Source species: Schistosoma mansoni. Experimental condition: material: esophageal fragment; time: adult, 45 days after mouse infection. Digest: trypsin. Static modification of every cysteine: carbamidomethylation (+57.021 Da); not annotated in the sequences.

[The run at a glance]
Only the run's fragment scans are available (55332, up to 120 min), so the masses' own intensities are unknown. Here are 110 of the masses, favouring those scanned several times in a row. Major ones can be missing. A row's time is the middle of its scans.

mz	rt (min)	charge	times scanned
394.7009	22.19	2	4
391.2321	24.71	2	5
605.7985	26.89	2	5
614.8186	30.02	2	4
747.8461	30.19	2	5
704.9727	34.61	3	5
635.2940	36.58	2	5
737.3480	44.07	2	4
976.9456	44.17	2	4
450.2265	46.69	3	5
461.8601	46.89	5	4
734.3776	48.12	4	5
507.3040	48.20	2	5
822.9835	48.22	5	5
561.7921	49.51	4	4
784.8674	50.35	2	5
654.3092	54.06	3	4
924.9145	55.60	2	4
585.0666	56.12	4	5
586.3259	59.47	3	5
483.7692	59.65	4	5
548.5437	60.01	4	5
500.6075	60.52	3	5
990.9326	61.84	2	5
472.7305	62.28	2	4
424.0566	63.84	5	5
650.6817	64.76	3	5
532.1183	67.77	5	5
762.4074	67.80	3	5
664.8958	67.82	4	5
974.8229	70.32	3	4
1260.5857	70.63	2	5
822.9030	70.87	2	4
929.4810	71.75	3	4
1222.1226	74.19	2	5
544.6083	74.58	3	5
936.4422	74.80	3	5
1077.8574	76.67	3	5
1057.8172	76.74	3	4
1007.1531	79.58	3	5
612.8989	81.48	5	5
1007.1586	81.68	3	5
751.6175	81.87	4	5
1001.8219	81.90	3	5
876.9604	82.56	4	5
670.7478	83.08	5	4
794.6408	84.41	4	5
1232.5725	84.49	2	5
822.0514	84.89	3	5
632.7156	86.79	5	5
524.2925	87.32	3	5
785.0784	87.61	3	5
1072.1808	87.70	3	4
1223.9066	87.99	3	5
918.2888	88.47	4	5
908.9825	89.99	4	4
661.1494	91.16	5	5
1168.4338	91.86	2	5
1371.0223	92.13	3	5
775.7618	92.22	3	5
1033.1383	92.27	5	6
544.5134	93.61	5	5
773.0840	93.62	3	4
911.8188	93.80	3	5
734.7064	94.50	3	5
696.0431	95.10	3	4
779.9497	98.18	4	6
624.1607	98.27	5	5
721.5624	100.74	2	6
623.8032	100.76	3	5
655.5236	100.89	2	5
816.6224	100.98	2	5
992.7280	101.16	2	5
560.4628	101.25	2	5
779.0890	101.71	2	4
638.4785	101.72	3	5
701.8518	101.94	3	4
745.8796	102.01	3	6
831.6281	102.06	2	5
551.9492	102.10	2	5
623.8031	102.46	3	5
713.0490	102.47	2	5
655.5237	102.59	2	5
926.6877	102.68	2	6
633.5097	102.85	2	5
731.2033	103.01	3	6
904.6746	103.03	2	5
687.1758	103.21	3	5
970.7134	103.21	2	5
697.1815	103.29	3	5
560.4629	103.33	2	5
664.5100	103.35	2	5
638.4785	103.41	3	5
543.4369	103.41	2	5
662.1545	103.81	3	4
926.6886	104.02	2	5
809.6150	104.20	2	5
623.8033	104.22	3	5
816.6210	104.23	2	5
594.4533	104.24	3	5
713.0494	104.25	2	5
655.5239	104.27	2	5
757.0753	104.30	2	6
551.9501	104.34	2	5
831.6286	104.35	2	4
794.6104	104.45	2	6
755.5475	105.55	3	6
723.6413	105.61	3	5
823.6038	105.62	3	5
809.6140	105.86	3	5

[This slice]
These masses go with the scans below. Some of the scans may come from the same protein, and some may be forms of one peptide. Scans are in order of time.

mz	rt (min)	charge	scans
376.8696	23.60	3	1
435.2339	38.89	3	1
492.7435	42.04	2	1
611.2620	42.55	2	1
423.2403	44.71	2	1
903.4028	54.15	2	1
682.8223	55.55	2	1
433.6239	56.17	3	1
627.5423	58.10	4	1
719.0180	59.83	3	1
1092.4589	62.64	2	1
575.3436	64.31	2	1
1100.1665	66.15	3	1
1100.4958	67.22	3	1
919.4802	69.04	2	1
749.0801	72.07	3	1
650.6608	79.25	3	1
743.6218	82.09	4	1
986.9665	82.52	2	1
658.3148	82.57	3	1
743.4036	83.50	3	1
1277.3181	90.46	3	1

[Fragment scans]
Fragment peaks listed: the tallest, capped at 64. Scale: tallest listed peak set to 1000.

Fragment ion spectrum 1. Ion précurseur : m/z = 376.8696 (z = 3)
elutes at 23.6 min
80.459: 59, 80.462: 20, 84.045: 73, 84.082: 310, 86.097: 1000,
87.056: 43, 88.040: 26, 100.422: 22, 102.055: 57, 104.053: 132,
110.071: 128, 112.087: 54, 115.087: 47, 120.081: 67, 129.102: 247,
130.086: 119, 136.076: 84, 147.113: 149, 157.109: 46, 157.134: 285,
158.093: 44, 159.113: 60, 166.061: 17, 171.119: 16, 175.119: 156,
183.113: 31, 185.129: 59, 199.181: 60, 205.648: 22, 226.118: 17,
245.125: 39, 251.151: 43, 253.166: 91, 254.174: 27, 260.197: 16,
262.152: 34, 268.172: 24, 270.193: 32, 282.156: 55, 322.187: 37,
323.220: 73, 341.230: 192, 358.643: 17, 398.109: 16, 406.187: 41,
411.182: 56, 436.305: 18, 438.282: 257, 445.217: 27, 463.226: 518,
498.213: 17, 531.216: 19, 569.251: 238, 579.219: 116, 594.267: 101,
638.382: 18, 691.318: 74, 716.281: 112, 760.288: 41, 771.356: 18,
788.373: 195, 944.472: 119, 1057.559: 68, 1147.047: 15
Hits:
1. ALRPPMSNSR (99%)
Protein: Calcyphosine/tpp, putative (C4Q2F2)
Peak identities:
immonium L/I: 86.097
immonium N: 87.056
immonium M: 104.053
immonium R-NH3: 112.087
y1-H2O+: 157.109
a2+: 157.134
y1-NH3+: 158.093
b3++: 171.119
y1+: 175.119
b2+: 185.129
y2-NH3+: 245.125
y2+: 262.152
b5++: 268.172
LR internal: 270.193
b3-H2O+: 323.220
b3+: 341.230
b4+: 438.282
y4-H2O+: 445.217
y4+: 463.226
y5+: 594.267
y6+: 691.318
y7+: 788.373
y8+: 944.472
y9+: 1057.559

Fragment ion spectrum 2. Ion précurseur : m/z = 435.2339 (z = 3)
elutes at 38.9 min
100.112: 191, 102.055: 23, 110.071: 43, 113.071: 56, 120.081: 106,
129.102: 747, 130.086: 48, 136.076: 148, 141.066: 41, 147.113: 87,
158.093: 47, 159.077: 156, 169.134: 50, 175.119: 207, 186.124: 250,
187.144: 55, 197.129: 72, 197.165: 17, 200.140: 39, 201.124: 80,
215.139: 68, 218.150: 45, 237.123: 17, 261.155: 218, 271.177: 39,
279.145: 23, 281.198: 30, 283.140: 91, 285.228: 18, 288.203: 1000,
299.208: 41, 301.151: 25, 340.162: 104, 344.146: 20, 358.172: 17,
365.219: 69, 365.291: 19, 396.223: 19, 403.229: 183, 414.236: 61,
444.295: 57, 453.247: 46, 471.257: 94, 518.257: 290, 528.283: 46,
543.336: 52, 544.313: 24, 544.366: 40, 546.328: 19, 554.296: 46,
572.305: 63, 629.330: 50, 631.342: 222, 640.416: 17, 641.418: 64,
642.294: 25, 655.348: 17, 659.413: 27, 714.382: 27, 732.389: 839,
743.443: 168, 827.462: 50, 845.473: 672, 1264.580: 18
Hits:
1. TGDGKITLDDLR (99%)
Protein: Calcyphosine/tpp, putative (C4Q2F2)
Peak identities:
b2-H2O+: 141.066
y1-NH3+: 158.093
b2+: 159.077
y1+: 175.119
GK internal: 186.124
IT-CO internal: 187.144
IT-H2O internal: 197.129
IT internal: 215.139
y2-NH3+: 271.177
y2+: 288.203
GKI internal: 299.208
DGK internal: 301.151
LDD internal: 344.146
GDGK internal: 358.172
y3+: 403.229
y7-H2O++: 414.236
y4+: 518.257
a6+: 544.313
b6-H2O+: 554.296
b6+: 572.305
y5+: 631.342
y6-H2O+: 714.382
y6+: 732.389
y7-H2O+: 827.462
y7+: 845.473

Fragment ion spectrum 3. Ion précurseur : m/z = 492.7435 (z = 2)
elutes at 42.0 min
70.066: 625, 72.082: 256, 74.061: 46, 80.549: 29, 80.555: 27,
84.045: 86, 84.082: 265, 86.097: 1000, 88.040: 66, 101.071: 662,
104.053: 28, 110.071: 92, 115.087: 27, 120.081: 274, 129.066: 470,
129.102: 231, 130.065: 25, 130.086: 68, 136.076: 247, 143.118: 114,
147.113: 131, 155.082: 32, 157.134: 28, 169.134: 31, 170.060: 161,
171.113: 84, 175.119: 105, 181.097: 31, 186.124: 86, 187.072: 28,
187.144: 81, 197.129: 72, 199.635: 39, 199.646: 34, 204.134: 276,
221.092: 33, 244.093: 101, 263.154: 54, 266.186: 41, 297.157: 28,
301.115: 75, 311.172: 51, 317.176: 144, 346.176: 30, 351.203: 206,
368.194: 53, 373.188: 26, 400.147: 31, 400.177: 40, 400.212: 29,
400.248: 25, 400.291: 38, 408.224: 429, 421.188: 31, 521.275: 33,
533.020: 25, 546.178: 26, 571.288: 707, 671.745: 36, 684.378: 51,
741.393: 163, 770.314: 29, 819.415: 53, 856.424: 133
Hits:
1. GAN[Deamidated]GIYGFGK (99%)
Protein: Calcyphosine/tpp, putative (C4Q2F2)
Peak identities:
immonium K-NH3: 84.082
immonium L/I: 86.097
a2+: 101.071
immonium F: 120.081
b2+: 129.066
y1-H2O+: 129.102
y1-NH3+: 130.086
immonium Y: 136.076
GI-CO internal: 143.118
y1+: 147.113
GI internal: 171.113
y2-H2O+: 186.124
AN[Deamidated] internal: 187.072
y2+: 204.134
YG internal: 221.092
b3+: 244.093
b4+: 301.115
y3+: 351.203
y4+: 408.224
y5+: 571.288
y6+: 684.378
y7+: 741.393
y8+: 856.424

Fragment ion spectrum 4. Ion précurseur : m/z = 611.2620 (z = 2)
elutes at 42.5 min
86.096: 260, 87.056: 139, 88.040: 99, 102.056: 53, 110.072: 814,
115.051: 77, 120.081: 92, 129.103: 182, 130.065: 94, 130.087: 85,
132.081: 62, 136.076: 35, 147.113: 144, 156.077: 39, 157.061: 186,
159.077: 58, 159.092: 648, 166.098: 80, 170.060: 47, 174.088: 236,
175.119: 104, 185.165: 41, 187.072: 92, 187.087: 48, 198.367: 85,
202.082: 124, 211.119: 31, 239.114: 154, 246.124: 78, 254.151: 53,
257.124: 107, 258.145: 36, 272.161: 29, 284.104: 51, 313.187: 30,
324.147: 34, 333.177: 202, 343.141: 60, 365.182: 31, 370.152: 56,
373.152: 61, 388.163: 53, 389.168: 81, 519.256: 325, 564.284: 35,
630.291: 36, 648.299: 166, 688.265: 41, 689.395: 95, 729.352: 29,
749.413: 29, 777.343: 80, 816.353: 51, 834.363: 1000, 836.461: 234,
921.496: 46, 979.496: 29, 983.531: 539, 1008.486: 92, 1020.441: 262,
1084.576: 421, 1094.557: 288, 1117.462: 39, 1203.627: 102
Hits:
1. NSWGEEWGEK (99%)
Protein: Cathepsin L3 (CL3, B4XC67)
Peak identities:
a1+: 87.056
immonium E: 102.056
y1-H2O+: 129.103
y1-NH3+: 130.087
y1+: 147.113
GE-CO internal: 159.077
immonium W: 159.092
a2+: 174.088
GE internal: 187.072
b2+: 202.082
y2-H2O+: 258.145
y3+: 333.177
b3-H2O+: 370.152
WGE internal: 373.152
b3+: 388.163
y4+: 519.256
y5-H2O+: 630.291
y5+: 648.299
y6+: 777.343
y7-H2O+: 816.353
y7+: 834.363
y8+: 1020.441

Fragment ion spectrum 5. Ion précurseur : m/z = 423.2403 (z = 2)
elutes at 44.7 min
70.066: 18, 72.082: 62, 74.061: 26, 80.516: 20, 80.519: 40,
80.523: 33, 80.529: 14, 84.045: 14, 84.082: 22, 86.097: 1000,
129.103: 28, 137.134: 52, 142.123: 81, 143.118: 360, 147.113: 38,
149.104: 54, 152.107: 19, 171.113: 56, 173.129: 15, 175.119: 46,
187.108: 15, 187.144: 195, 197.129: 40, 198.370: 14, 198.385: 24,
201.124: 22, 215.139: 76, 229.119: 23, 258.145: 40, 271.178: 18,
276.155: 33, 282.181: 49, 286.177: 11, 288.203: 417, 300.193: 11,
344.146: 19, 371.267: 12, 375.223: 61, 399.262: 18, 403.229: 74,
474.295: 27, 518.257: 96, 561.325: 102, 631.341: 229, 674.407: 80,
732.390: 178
Compared with scan 2, this peptide measures about 458.21 Da lighter. Shared peaks include that scan's y1+, y2+, y3+, y4+, y5+ and y6+.
Hits:
1. ITLDDLR (99%)
Protein: Calcyphosine/tpp, putative (C4Q2F2)
Peak identities:
immonium T: 74.061
immonium L/I: 86.097
y1+: 175.119
a2+: 187.144
b2-H2O+: 197.129
LD-CO internal: 201.124
b2+: 215.139
LD internal: 229.119
y2-NH3+: 271.178
y2+: 288.203
LDD internal: 344.146
y3+: 403.229
y4+: 518.257
y5+: 631.341
y6+: 732.390
Probable second peptide in the scan: GILSVVEK/2 at m/z 422.76, with y1+ 147.113, b2+ 171.113, y2+ 276.155, y3+ 375.223, y4+ 474.295, y5+ 561.325, y6+ 674.407

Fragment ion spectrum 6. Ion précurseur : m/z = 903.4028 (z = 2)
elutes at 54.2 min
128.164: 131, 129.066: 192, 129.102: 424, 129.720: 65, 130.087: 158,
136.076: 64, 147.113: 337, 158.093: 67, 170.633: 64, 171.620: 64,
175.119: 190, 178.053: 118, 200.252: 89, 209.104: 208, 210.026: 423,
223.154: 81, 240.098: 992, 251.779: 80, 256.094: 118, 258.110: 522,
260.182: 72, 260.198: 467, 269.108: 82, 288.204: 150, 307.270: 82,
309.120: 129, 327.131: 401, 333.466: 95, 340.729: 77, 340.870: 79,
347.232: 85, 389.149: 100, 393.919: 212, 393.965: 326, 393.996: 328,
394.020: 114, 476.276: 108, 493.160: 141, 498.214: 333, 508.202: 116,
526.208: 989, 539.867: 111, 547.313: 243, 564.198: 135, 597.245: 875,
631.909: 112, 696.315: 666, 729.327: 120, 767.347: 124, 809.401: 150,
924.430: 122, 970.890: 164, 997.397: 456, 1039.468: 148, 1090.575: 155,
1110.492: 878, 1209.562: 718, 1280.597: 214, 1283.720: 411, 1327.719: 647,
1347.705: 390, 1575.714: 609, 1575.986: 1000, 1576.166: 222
Hits:
1. [Acetyl]-SQMHAVADDFDASELK (99%)
Protein: Putative dna-directed RNA polymerase II (G4VLA9)
Peak identities:
y1-H2O+: 129.102
y1-NH3+: 130.087
y1+: 147.113
HA internal: 209.104
b2-H2O+: 240.098
b2+: 258.110
y2+: 260.198
MH internal: 269.108
b3+: 389.149
y4+: 476.276
DDFD internal: 493.160
a4+: 498.214
b4-H2O+: 508.202
b4+: 526.208
y5+: 547.313
b5+: 597.245
b6+: 696.315
b7+: 767.347
y7+: 809.401
y8+: 924.430
b9+: 997.397
y9+: 1039.468
y10+: 1110.492
y11+: 1209.562
y12+: 1280.597

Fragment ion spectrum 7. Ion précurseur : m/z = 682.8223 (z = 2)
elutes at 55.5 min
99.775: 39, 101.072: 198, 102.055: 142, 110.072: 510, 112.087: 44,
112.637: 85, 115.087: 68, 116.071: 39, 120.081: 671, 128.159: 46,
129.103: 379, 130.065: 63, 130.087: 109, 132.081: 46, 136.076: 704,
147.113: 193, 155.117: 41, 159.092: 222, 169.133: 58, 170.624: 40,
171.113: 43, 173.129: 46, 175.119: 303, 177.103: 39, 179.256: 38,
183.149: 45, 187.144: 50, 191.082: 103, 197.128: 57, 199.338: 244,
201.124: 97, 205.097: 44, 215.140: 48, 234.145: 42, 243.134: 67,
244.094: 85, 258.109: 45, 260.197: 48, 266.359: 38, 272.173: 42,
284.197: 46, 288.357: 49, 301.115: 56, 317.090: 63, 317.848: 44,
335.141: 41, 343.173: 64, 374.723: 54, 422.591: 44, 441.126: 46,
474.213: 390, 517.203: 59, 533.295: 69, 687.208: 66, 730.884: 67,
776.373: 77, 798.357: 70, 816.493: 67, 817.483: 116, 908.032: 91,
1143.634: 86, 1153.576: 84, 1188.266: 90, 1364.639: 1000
Hits: unknown

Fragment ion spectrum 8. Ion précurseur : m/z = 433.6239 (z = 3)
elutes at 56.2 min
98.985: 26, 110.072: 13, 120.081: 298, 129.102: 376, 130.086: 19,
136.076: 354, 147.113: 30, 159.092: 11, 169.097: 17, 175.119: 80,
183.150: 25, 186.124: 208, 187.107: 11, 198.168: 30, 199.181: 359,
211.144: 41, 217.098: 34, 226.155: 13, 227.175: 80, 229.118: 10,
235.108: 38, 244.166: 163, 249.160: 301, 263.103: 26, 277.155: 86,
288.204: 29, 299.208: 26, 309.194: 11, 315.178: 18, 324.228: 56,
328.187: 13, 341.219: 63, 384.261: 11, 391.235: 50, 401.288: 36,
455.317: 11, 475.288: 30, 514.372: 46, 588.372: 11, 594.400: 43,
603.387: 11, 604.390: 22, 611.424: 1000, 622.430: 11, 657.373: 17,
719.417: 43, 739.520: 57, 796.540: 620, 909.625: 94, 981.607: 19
Hits:
1. IIYLGKPLLLR (99%)
Protein: 2-phosphoxylose phosphatase 1 (A0A3Q0KN94)
Peak identities:
immonium Y: 136.076
y1+: 175.119
PL-CO internal: 183.150
GK internal: 186.124
a2+: 199.181
PL internal: 211.144
KP internal: 226.155
b2+: 227.175
IY-CO internal: 249.160
IY internal: 277.155
y2+: 288.204
LGK internal: 299.208
PLL internal: 324.228
y3-NH3+: 384.261
y3+: 401.288
y8++: 455.317
y4+: 514.372
y5-NH3+: 594.400
y5+: 611.424
y6+: 739.520
y7+: 796.540
y8+: 909.625

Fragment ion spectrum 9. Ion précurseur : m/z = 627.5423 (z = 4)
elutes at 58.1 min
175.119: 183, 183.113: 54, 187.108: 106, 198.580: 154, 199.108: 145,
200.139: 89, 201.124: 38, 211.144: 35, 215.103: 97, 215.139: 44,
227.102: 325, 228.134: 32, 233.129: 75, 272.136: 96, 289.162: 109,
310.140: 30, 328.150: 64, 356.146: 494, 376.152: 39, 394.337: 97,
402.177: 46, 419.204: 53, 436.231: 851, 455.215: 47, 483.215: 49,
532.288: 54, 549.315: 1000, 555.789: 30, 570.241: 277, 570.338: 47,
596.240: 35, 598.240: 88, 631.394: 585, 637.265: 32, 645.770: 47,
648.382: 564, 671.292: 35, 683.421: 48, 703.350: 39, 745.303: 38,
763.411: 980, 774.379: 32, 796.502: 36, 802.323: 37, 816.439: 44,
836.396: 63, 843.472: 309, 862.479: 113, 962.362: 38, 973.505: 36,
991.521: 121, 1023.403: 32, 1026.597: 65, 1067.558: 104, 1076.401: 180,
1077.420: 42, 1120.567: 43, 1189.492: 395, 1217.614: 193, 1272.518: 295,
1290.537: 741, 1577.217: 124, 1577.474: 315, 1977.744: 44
Hits:
1. KGCHDFGCNLTPEEVDVLFNR (99%)
Protein: Calcyphosine/tpp, putative (C4Q2F2)
Peak identities:
y1+: 175.119
VD-CO internal: 187.108
TP internal: 199.108
VD internal: 215.103
LT internal: 215.139
PE internal: 227.102
y2-NH3+: 272.136
y2+: 289.162
TPE-H2O internal: 310.140
TPE internal: 328.150
PEE internal: 356.146
y3-NH3+: 419.204
y3+: 436.231
PEEV internal: 455.215
b4+: 483.215
y4-NH3+: 532.288
y4+: 549.315
a5+: 570.241
b5+: 598.240
b11-NH3++: 637.265
b11++: 645.770
y5+: 648.382
b6+: 745.303
y6+: 763.411
b7+: 802.323
y7+: 862.479
b8+: 962.362
y8-H2O+: 973.505
y8+: 991.521
b9+: 1076.401
y9+: 1120.567
b10+: 1189.492
y10+: 1217.614
b11-H2O+: 1272.518
b11+: 1290.537
Probable second peptide in the scan: NLTELILANPR/2 at m/z 627.37, with b2+ 228.134, y5+ 570.338, y6+ 683.421, y7+ 796.502, y9+ 1026.597

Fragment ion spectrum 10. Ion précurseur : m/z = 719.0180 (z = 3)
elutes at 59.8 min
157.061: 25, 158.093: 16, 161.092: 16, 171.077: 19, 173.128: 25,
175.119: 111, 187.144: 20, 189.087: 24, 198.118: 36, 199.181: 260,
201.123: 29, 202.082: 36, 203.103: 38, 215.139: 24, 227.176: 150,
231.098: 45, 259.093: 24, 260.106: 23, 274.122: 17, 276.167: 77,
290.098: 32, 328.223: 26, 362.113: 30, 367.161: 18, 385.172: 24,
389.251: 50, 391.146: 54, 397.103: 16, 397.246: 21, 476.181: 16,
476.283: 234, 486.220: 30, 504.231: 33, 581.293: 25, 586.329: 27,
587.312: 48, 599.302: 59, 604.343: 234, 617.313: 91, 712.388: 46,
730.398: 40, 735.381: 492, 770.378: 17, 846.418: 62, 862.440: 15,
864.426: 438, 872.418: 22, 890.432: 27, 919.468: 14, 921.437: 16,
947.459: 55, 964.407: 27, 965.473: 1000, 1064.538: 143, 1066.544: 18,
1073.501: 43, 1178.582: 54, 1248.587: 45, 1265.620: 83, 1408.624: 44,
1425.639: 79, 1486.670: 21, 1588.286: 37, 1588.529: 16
Hits:
1. MTDRLLFMNNFKDPEQR (55%)
2. other (45%)
Protein: Aamy domain-containing protein (A0A5K4F3Q7), if the peptide is right
Peak identities:
y1-NH3+: 158.093
y1+: 175.119
b4-H2O+: 486.220
b4+: 504.231
b5-H2O+: 599.302
b5+: 617.313
b6-H2O+: 712.388
b6+: 730.398
b14++: 862.440
y7+: 919.468
y11-NH3+: 1408.624
y11+: 1425.639

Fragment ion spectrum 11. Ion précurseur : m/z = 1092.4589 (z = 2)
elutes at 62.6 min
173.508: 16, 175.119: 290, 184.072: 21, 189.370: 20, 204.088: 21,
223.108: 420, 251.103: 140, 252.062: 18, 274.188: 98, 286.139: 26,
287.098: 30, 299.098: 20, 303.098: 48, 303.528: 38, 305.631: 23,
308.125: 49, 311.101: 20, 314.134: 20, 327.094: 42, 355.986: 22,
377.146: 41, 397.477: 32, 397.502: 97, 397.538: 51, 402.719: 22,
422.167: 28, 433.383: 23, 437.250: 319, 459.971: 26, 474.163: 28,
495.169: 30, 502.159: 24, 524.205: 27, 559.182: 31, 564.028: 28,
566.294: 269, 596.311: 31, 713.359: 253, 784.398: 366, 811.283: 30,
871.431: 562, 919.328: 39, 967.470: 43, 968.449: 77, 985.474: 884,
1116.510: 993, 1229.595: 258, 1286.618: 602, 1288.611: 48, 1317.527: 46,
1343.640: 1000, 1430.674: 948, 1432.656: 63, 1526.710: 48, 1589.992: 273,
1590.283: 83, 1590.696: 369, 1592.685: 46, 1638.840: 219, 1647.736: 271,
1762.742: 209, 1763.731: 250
Hits:
1. SYGNN[Deamidated]GCSGGLMNSAFEYVR (90%)
Protein: Cathepsin L3 (CL3, B4XC67)
Peak identities:
y1+: 175.119
a2+: 223.108
b2+: 251.103
y2+: 274.188
GNN[Deamidated] internal: 287.098
b3+: 308.125
b4+: 422.167
y3+: 437.250
y4+: 566.294
y5+: 713.359
y6+: 784.398
y7+: 871.431
y8-H2O+: 967.470
y8-NH3+: 968.449
y8+: 985.474
y9+: 1116.510
y10+: 1229.595
y11+: 1286.618
y12+: 1343.640
y13+: 1430.674
y14+: 1590.696
y15+: 1647.736
y16+: 1762.742
y16+ isotope: 1763.731

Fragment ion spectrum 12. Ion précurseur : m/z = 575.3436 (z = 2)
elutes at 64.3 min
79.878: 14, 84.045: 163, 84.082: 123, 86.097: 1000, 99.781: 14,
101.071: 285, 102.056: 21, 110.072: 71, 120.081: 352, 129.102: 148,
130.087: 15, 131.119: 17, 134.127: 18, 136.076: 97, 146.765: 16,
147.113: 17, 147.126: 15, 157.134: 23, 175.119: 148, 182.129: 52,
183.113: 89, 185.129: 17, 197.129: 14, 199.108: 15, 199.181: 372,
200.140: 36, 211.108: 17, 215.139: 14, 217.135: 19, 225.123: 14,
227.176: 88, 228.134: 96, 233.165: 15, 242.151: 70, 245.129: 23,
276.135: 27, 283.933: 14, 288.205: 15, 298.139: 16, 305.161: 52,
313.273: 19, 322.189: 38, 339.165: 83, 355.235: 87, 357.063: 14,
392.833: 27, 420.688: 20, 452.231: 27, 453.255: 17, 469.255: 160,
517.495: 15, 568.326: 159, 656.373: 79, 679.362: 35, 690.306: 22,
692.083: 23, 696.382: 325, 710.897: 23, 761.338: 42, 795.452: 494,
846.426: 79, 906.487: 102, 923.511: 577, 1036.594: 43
Hits:
1. LLQVQVFFR (99%)
Protein: 2-phosphoxylose phosphatase 1 (A0A3Q0KN94)
Peak identities:
immonium Q-NH3: 84.045
immonium L/I: 86.097
immonium Q: 101.071
immonium F: 120.081
y1+: 175.119
a2+: 199.181
QV-CO internal: 200.140
b2+: 227.176
QV internal: 228.134
LQ internal: 242.151
y2-NH3+: 305.161
y2+: 322.189
b3+: 355.235
y3-NH3+: 452.231
y3+: 469.255
y4+: 568.326
y5-NH3+: 679.362
y5+: 696.382
y6+: 795.452
y7-NH3+: 906.487
y7+: 923.511
y8+: 1036.594

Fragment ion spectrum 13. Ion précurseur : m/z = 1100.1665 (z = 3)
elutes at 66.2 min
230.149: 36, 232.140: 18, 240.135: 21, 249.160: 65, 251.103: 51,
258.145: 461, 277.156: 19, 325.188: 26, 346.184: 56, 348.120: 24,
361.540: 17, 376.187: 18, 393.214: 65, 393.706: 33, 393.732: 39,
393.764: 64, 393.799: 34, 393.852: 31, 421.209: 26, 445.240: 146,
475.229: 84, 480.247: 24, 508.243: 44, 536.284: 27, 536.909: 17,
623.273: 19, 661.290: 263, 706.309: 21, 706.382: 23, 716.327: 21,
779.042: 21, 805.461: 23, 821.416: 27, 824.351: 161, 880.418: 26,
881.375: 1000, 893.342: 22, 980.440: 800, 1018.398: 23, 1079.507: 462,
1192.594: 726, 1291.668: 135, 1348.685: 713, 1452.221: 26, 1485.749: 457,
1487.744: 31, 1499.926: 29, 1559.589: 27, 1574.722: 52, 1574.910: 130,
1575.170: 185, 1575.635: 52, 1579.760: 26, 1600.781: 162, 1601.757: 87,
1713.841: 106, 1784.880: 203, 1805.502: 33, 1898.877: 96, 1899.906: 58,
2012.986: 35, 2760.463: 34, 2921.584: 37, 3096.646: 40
Hits:
1. SGIYSDTDCEGTLDALDHGVLVVGYGEENGR (99%)
Protein: Cathepsin L3 (CL3, B4XC67)
Peak identities:
a3+: 230.149
y2+: 232.140
b3-H2O+: 240.135
IY-CO internal: 249.160
YS internal: 251.103
b3+: 258.145
IY internal: 277.156
y3+: 346.184
a4+: 393.214
b4+: 421.209
y4+: 475.229
a5+: 480.247
b5+: 508.243
b6+: 623.273
y6+: 661.290
b7-H2O+: 706.309
y7+: 824.351
y8+: 881.375
y9+: 980.440
y10+: 1079.507
y11+: 1192.594
y12+: 1291.668
y13+: 1348.685
y14+: 1485.749
y15+: 1600.781
y16+: 1713.841
y17+: 1784.880
y18+: 1899.906
y19+: 2012.986

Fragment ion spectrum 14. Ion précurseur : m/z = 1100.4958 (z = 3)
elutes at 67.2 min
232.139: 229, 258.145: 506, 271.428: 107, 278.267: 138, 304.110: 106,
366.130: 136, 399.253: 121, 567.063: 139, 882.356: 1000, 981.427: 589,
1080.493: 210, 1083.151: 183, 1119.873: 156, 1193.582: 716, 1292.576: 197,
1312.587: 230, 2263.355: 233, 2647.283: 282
Against scan 13, this peptide measures about 0.99 Da heavier. Recurring here: scan 13's b3+ and y2+. Shifted by that mass: scan 13's y8+ to 882.356, y9+ to 981.427, y10+ to 1080.493, y11+ to 1193.582.
Hits:
1. SGIYSDTDCEGTLDALDHGVLVVGYGEEN[Deamidated]GR (60%)
2. other (40%)
Protein: Cathepsin L3 (CL3, B4XC67), if the peptide is right
Peak identities:
y2+: 232.139
b3+: 258.145
YSD internal: 366.130
y8+: 882.356
y9+: 981.427
y10+: 1080.493
y11+: 1193.582

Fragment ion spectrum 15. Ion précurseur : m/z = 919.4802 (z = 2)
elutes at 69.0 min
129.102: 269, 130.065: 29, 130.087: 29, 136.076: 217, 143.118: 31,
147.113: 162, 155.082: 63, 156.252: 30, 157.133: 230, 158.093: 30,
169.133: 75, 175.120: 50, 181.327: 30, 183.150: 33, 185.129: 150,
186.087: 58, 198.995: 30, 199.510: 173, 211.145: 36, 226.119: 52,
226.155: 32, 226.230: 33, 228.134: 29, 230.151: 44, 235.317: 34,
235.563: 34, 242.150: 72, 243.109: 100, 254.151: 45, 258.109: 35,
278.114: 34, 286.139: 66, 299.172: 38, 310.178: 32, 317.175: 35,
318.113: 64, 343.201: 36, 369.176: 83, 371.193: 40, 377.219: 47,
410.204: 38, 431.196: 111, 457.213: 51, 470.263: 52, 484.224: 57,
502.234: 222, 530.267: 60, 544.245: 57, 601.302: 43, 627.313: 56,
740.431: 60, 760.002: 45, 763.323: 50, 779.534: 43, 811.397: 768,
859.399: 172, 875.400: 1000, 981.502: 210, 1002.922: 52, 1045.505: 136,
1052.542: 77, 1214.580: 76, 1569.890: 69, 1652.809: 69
Hits:
1. GPVSVAINAGLPSFSMYK (90%)
Protein: Cathepsin L3 (CL3, B4XC67)
Peak identities:
y1-H2O+: 129.102
y1-NH3+: 130.087
immonium Y: 136.076
y1+: 147.113
b2+: 155.082
a3+: 226.155
b3+: 254.151
y2+: 310.178
y7+: 859.399
y11+: 1214.580

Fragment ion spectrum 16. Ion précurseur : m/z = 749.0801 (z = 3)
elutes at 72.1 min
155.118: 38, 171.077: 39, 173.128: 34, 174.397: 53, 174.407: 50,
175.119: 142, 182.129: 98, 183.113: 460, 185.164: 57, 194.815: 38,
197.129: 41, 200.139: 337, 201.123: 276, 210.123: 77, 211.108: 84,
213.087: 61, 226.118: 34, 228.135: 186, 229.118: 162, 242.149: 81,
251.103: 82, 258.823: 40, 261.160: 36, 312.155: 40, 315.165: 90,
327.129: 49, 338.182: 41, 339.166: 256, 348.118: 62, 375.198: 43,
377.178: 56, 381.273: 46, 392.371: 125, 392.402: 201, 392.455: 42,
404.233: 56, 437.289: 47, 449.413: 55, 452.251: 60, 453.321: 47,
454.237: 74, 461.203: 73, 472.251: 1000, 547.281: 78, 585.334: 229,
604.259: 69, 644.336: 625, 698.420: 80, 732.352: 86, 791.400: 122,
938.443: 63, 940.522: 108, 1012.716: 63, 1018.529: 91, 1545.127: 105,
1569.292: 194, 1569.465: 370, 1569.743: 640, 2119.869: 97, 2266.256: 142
Hits:
1. QVQLSPDYLDKLFILPGGNK (90%)
Protein: 2-phosphoxylose phosphatase 1 (A0A3Q0KN94)
Peak identities:
a2+: 200.139
b2-H2O+: 210.123
b2-NH3+: 211.108
b2+: 228.135
b3-H2O+: 338.182
b3-NH3+: 339.166
y4+: 375.198
b4-NH3+: 452.251
y5+: 472.251
y6+: 585.334
PDYLD internal: 604.259
b11++: 644.336
y7+: 698.420
PDYLDK internal: 732.352
Probable second peptide in the scan: DLYSNIVLSGGSTM[Oxidation]FPGISDR/3 at m/z 749.03, with y1+ 175.119, b2+ 229.118, y3+ 377.178, y5+ 547.281, y7+ 791.400, y8+ 938.443

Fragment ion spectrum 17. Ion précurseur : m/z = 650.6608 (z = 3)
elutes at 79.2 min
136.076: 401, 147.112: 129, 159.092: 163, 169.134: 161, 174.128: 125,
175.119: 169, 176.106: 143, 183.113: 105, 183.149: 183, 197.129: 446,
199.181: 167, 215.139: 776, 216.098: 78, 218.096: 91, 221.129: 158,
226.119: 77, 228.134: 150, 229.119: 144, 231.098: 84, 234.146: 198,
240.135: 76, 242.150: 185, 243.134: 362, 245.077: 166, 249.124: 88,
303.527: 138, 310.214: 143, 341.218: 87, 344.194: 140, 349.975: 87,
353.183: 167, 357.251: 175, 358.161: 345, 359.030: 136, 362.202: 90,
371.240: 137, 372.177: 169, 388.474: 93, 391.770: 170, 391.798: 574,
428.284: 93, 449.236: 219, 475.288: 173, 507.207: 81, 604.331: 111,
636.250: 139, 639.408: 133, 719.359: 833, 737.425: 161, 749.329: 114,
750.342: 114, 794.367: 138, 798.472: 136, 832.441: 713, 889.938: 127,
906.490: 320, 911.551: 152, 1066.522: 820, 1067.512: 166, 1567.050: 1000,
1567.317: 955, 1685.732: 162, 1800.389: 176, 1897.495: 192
Hits:
1. FTEEELQQLLDEIQSK (99%)
Protein: Putative dna-directed RNA polymerase II (G4VLA9)
Peak identities:
y1+: 147.112
a2+: 221.129
y2+: 234.146
b2+: 249.124
y3-H2O+: 344.194
LDE internal: 358.161
y3+: 362.202
EEL internal: 372.177
y4+: 475.288
b4+: 507.207
y5+: 604.331
b5+: 636.250
y6+: 719.359
b6+: 749.329
y7+: 832.441

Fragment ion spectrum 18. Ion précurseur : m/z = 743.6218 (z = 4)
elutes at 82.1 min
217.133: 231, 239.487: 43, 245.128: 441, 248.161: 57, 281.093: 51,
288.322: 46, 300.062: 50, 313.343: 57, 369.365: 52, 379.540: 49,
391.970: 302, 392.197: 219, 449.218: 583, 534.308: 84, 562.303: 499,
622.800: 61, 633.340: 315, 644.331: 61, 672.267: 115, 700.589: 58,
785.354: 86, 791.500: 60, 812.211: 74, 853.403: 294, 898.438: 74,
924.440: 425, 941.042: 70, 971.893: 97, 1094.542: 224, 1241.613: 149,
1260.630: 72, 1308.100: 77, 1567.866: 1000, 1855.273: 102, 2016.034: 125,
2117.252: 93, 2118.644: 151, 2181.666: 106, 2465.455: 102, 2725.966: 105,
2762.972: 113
Hits: unassigned

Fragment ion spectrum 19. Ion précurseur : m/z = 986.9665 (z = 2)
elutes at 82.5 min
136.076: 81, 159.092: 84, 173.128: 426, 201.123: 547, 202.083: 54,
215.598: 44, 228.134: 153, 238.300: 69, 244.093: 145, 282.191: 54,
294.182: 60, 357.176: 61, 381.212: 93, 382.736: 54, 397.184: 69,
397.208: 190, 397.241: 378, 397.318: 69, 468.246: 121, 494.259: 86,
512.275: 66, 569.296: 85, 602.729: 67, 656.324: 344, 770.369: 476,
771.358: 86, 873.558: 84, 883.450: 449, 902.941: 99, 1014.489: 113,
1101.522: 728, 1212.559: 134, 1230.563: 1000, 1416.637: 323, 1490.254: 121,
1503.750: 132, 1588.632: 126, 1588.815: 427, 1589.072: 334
Hits:
1. SLLNEWESMLNSTSSFK (99%)
Protein: Phosphatidylinositol-3-phosphatase SAC1 (G4VJY4)
Peak identities:
immonium W: 159.092
a2+: 173.128
b2+: 201.123
NS internal: 202.083
LN internal: 228.134
NE internal: 244.093
y2+: 294.182
LNE internal: 357.176
y3+: 381.212
y4+: 468.246
y5+: 569.296
y6+: 656.324
y7+: 770.369
y8+: 883.450
y9+: 1014.489
y10+: 1101.522
y11-H2O+: 1212.559
y11+: 1230.563
y12+: 1416.637

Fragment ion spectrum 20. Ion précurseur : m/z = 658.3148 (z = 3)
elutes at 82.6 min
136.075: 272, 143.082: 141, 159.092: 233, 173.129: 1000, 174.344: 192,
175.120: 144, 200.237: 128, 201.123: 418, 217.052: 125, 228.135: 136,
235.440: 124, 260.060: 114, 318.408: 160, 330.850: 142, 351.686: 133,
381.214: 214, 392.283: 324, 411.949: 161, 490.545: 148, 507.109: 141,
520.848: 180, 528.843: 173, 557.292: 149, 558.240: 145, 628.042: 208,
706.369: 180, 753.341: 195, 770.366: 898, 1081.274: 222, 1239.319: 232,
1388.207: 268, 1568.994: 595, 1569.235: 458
Same neutral mass as scan 19, at another charge and at about the same time. Recurring here: that scan's b2+, y3+ and y7+.
Hits:
1. SLLNEWESMLNSTSSFK (90%)
Protein: Phosphatidylinositol-3-phosphatase SAC1 (G4VJY4)
Peak identities:
immonium W: 159.092
a2+: 173.129
b2+: 201.123
y3+: 381.214
b5+: 557.292
y7-NH3+: 753.341
y7+: 770.366

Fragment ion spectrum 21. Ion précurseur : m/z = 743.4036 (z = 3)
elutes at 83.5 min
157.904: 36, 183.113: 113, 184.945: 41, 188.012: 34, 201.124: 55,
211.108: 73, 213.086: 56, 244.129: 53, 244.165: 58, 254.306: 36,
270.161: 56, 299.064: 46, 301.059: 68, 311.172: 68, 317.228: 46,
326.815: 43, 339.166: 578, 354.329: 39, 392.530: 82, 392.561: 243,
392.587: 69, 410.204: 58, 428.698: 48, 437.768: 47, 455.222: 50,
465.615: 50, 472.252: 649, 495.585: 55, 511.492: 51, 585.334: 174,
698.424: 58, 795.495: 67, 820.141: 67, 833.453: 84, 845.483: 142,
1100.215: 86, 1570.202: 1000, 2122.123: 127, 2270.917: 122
Relative to scan 16, the neutral mass is about 17.03 Da lighter. Recurring here: that scan's y5+, y6+ and y7+. Shifted by that mass: scan 16's b2+ to 211.108.
Hits:
1. [Gln->pyro-Glu]-QVQLSPDYLDKLFILPGGNK (90%)
Protein: 2-phosphoxylose phosphatase 1 (A0A3Q0KN94)
Peak identities:
a2+: 183.113
LS internal: 201.124
b2+: 211.108
PD internal: 213.086
y2-NH3+: 244.129
a3+: 311.172
b3+: 339.166
y5-NH3+: 455.222
y5+: 472.252
y6+: 585.334
y7+: 698.424
y8+: 845.483

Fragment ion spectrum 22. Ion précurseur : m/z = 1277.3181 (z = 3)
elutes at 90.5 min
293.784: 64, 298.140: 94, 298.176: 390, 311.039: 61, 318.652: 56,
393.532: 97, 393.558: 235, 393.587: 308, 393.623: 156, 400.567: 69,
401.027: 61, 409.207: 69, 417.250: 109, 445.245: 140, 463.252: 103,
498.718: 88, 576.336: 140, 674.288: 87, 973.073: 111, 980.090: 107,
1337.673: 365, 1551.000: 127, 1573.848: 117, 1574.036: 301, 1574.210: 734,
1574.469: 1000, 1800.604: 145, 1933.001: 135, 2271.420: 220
Hits:
1. SPIFPEALWTPEISTDLPHTLFPYCLIDISTQK (60%)
2. other (40%)
Protein: 2-phosphoxylose phosphatase 1 (A0A3Q0KN94), if the peptide is right
Peak identities:
PEA internal: 298.140
b3+: 298.176
a4+: 417.250
b4+: 445.245
y4+: 463.252
y5+: 576.336
y11+: 1337.673
y16+: 1933.001

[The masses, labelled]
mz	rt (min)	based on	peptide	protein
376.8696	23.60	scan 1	ALRPPMSNSR	Calcyphosine/tpp, putative (C4Q2F2)
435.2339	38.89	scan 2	TGDGKITLDDLR	Calcyphosine/tpp, putative (C4Q2F2)
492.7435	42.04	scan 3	GAN[Deamidated]GIYGFGK	Calcyphosine/tpp, putative (C4Q2F2)
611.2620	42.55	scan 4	NSWGEEWGEK	CL3
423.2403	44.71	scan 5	ITLDDLR	Calcyphosine/tpp, putative (C4Q2F2)
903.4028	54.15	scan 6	[Acetyl]-SQMHAVADDFDASELK	Putative dna-directed RNA polymerase II (G4VLA9)
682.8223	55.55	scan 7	unassigned	-
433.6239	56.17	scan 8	IIYLGKPLLLR	2-phosphoxylose phosphatase 1 (A0A3Q0KN94)
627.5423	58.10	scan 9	KGCHDFGCNLTPEEVDVLFNR	Calcyphosine/tpp, putative (C4Q2F2)
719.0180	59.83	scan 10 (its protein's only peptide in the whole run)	MTDRLLFMNNFKDPEQR (uncertain)	Aamy domain-containing protein (A0A5K4F3Q7), if the peptide is right (rests on one peptide)
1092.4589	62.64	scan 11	SYGNN[Deamidated]GCSGGLMNSAFEYVR	CL3
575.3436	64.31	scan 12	LLQVQVFFR	2-phosphoxylose phosphatase 1 (A0A3Q0KN94)
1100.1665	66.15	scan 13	SGIYSDTDCEGTLDALDHGVLVVGYGEENGR	CL3
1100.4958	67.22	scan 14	SGIYSDTDCEGTLDALDHGVLVVGYGEEN[Deamidated]GR (uncertain)	CL3, if the peptide is right
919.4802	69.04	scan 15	GPVSVAINAGLPSFSMYK	CL3
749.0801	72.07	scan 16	QVQLSPDYLDKLFILPGGNK	2-phosphoxylose phosphatase 1 (A0A3Q0KN94)
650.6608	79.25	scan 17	FTEEELQQLLDEIQSK	Putative dna-directed RNA polymerase II (G4VLA9)
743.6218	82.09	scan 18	unassigned	-
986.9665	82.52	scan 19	SLLNEWESMLNSTSSFK	Phosphatidylinositol-3-phosphatase SAC1 (G4VJY4)
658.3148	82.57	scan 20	SLLNEWESMLNSTSSFK	Phosphatidylinositol-3-phosphatase SAC1 (G4VJY4)
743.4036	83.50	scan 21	[Gln->pyro-Glu]-QVQLSPDYLDKLFILPGGNK	2-phosphoxylose phosphatase 1 (A0A3Q0KN94)
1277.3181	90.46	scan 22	SPIFPEALWTPEISTDLPHTLFPYCLIDISTQK (uncertain)	2-phosphoxylose phosphatase 1 (A0A3Q0KN94), if the peptide is right

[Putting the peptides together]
- Scans 1, 2, 3, 5 and 9: 5 peptides of Calcyphosine/tpp, putative (C4Q2F2). These scans cover residues 37-46, 66-86, 103-112 and 126-137 of its 208 residues.
- Scans 4, 11, 13 and 15: 4 peptides of Cathepsin L3 (CL3, B4XC67). These scans cover residues 206-225, 282-330 and 337-346 of its 370 residues. Scan 14 may belong here too.
- Scans 6 and 17: 2 peptides of Putative dna-directed RNA polymerase II (G4VLA9). These scans cover residues 2-17 and 120-135 of its 140 residues.
- Scans 8, 12, 16 and 21: 3 peptides of 2-phosphoxylose phosphatase 1 (A0A3Q0KN94). These scans cover residues 7-15, 60-79 and 377-387 of its 423 residues. Scan 22 may belong here too.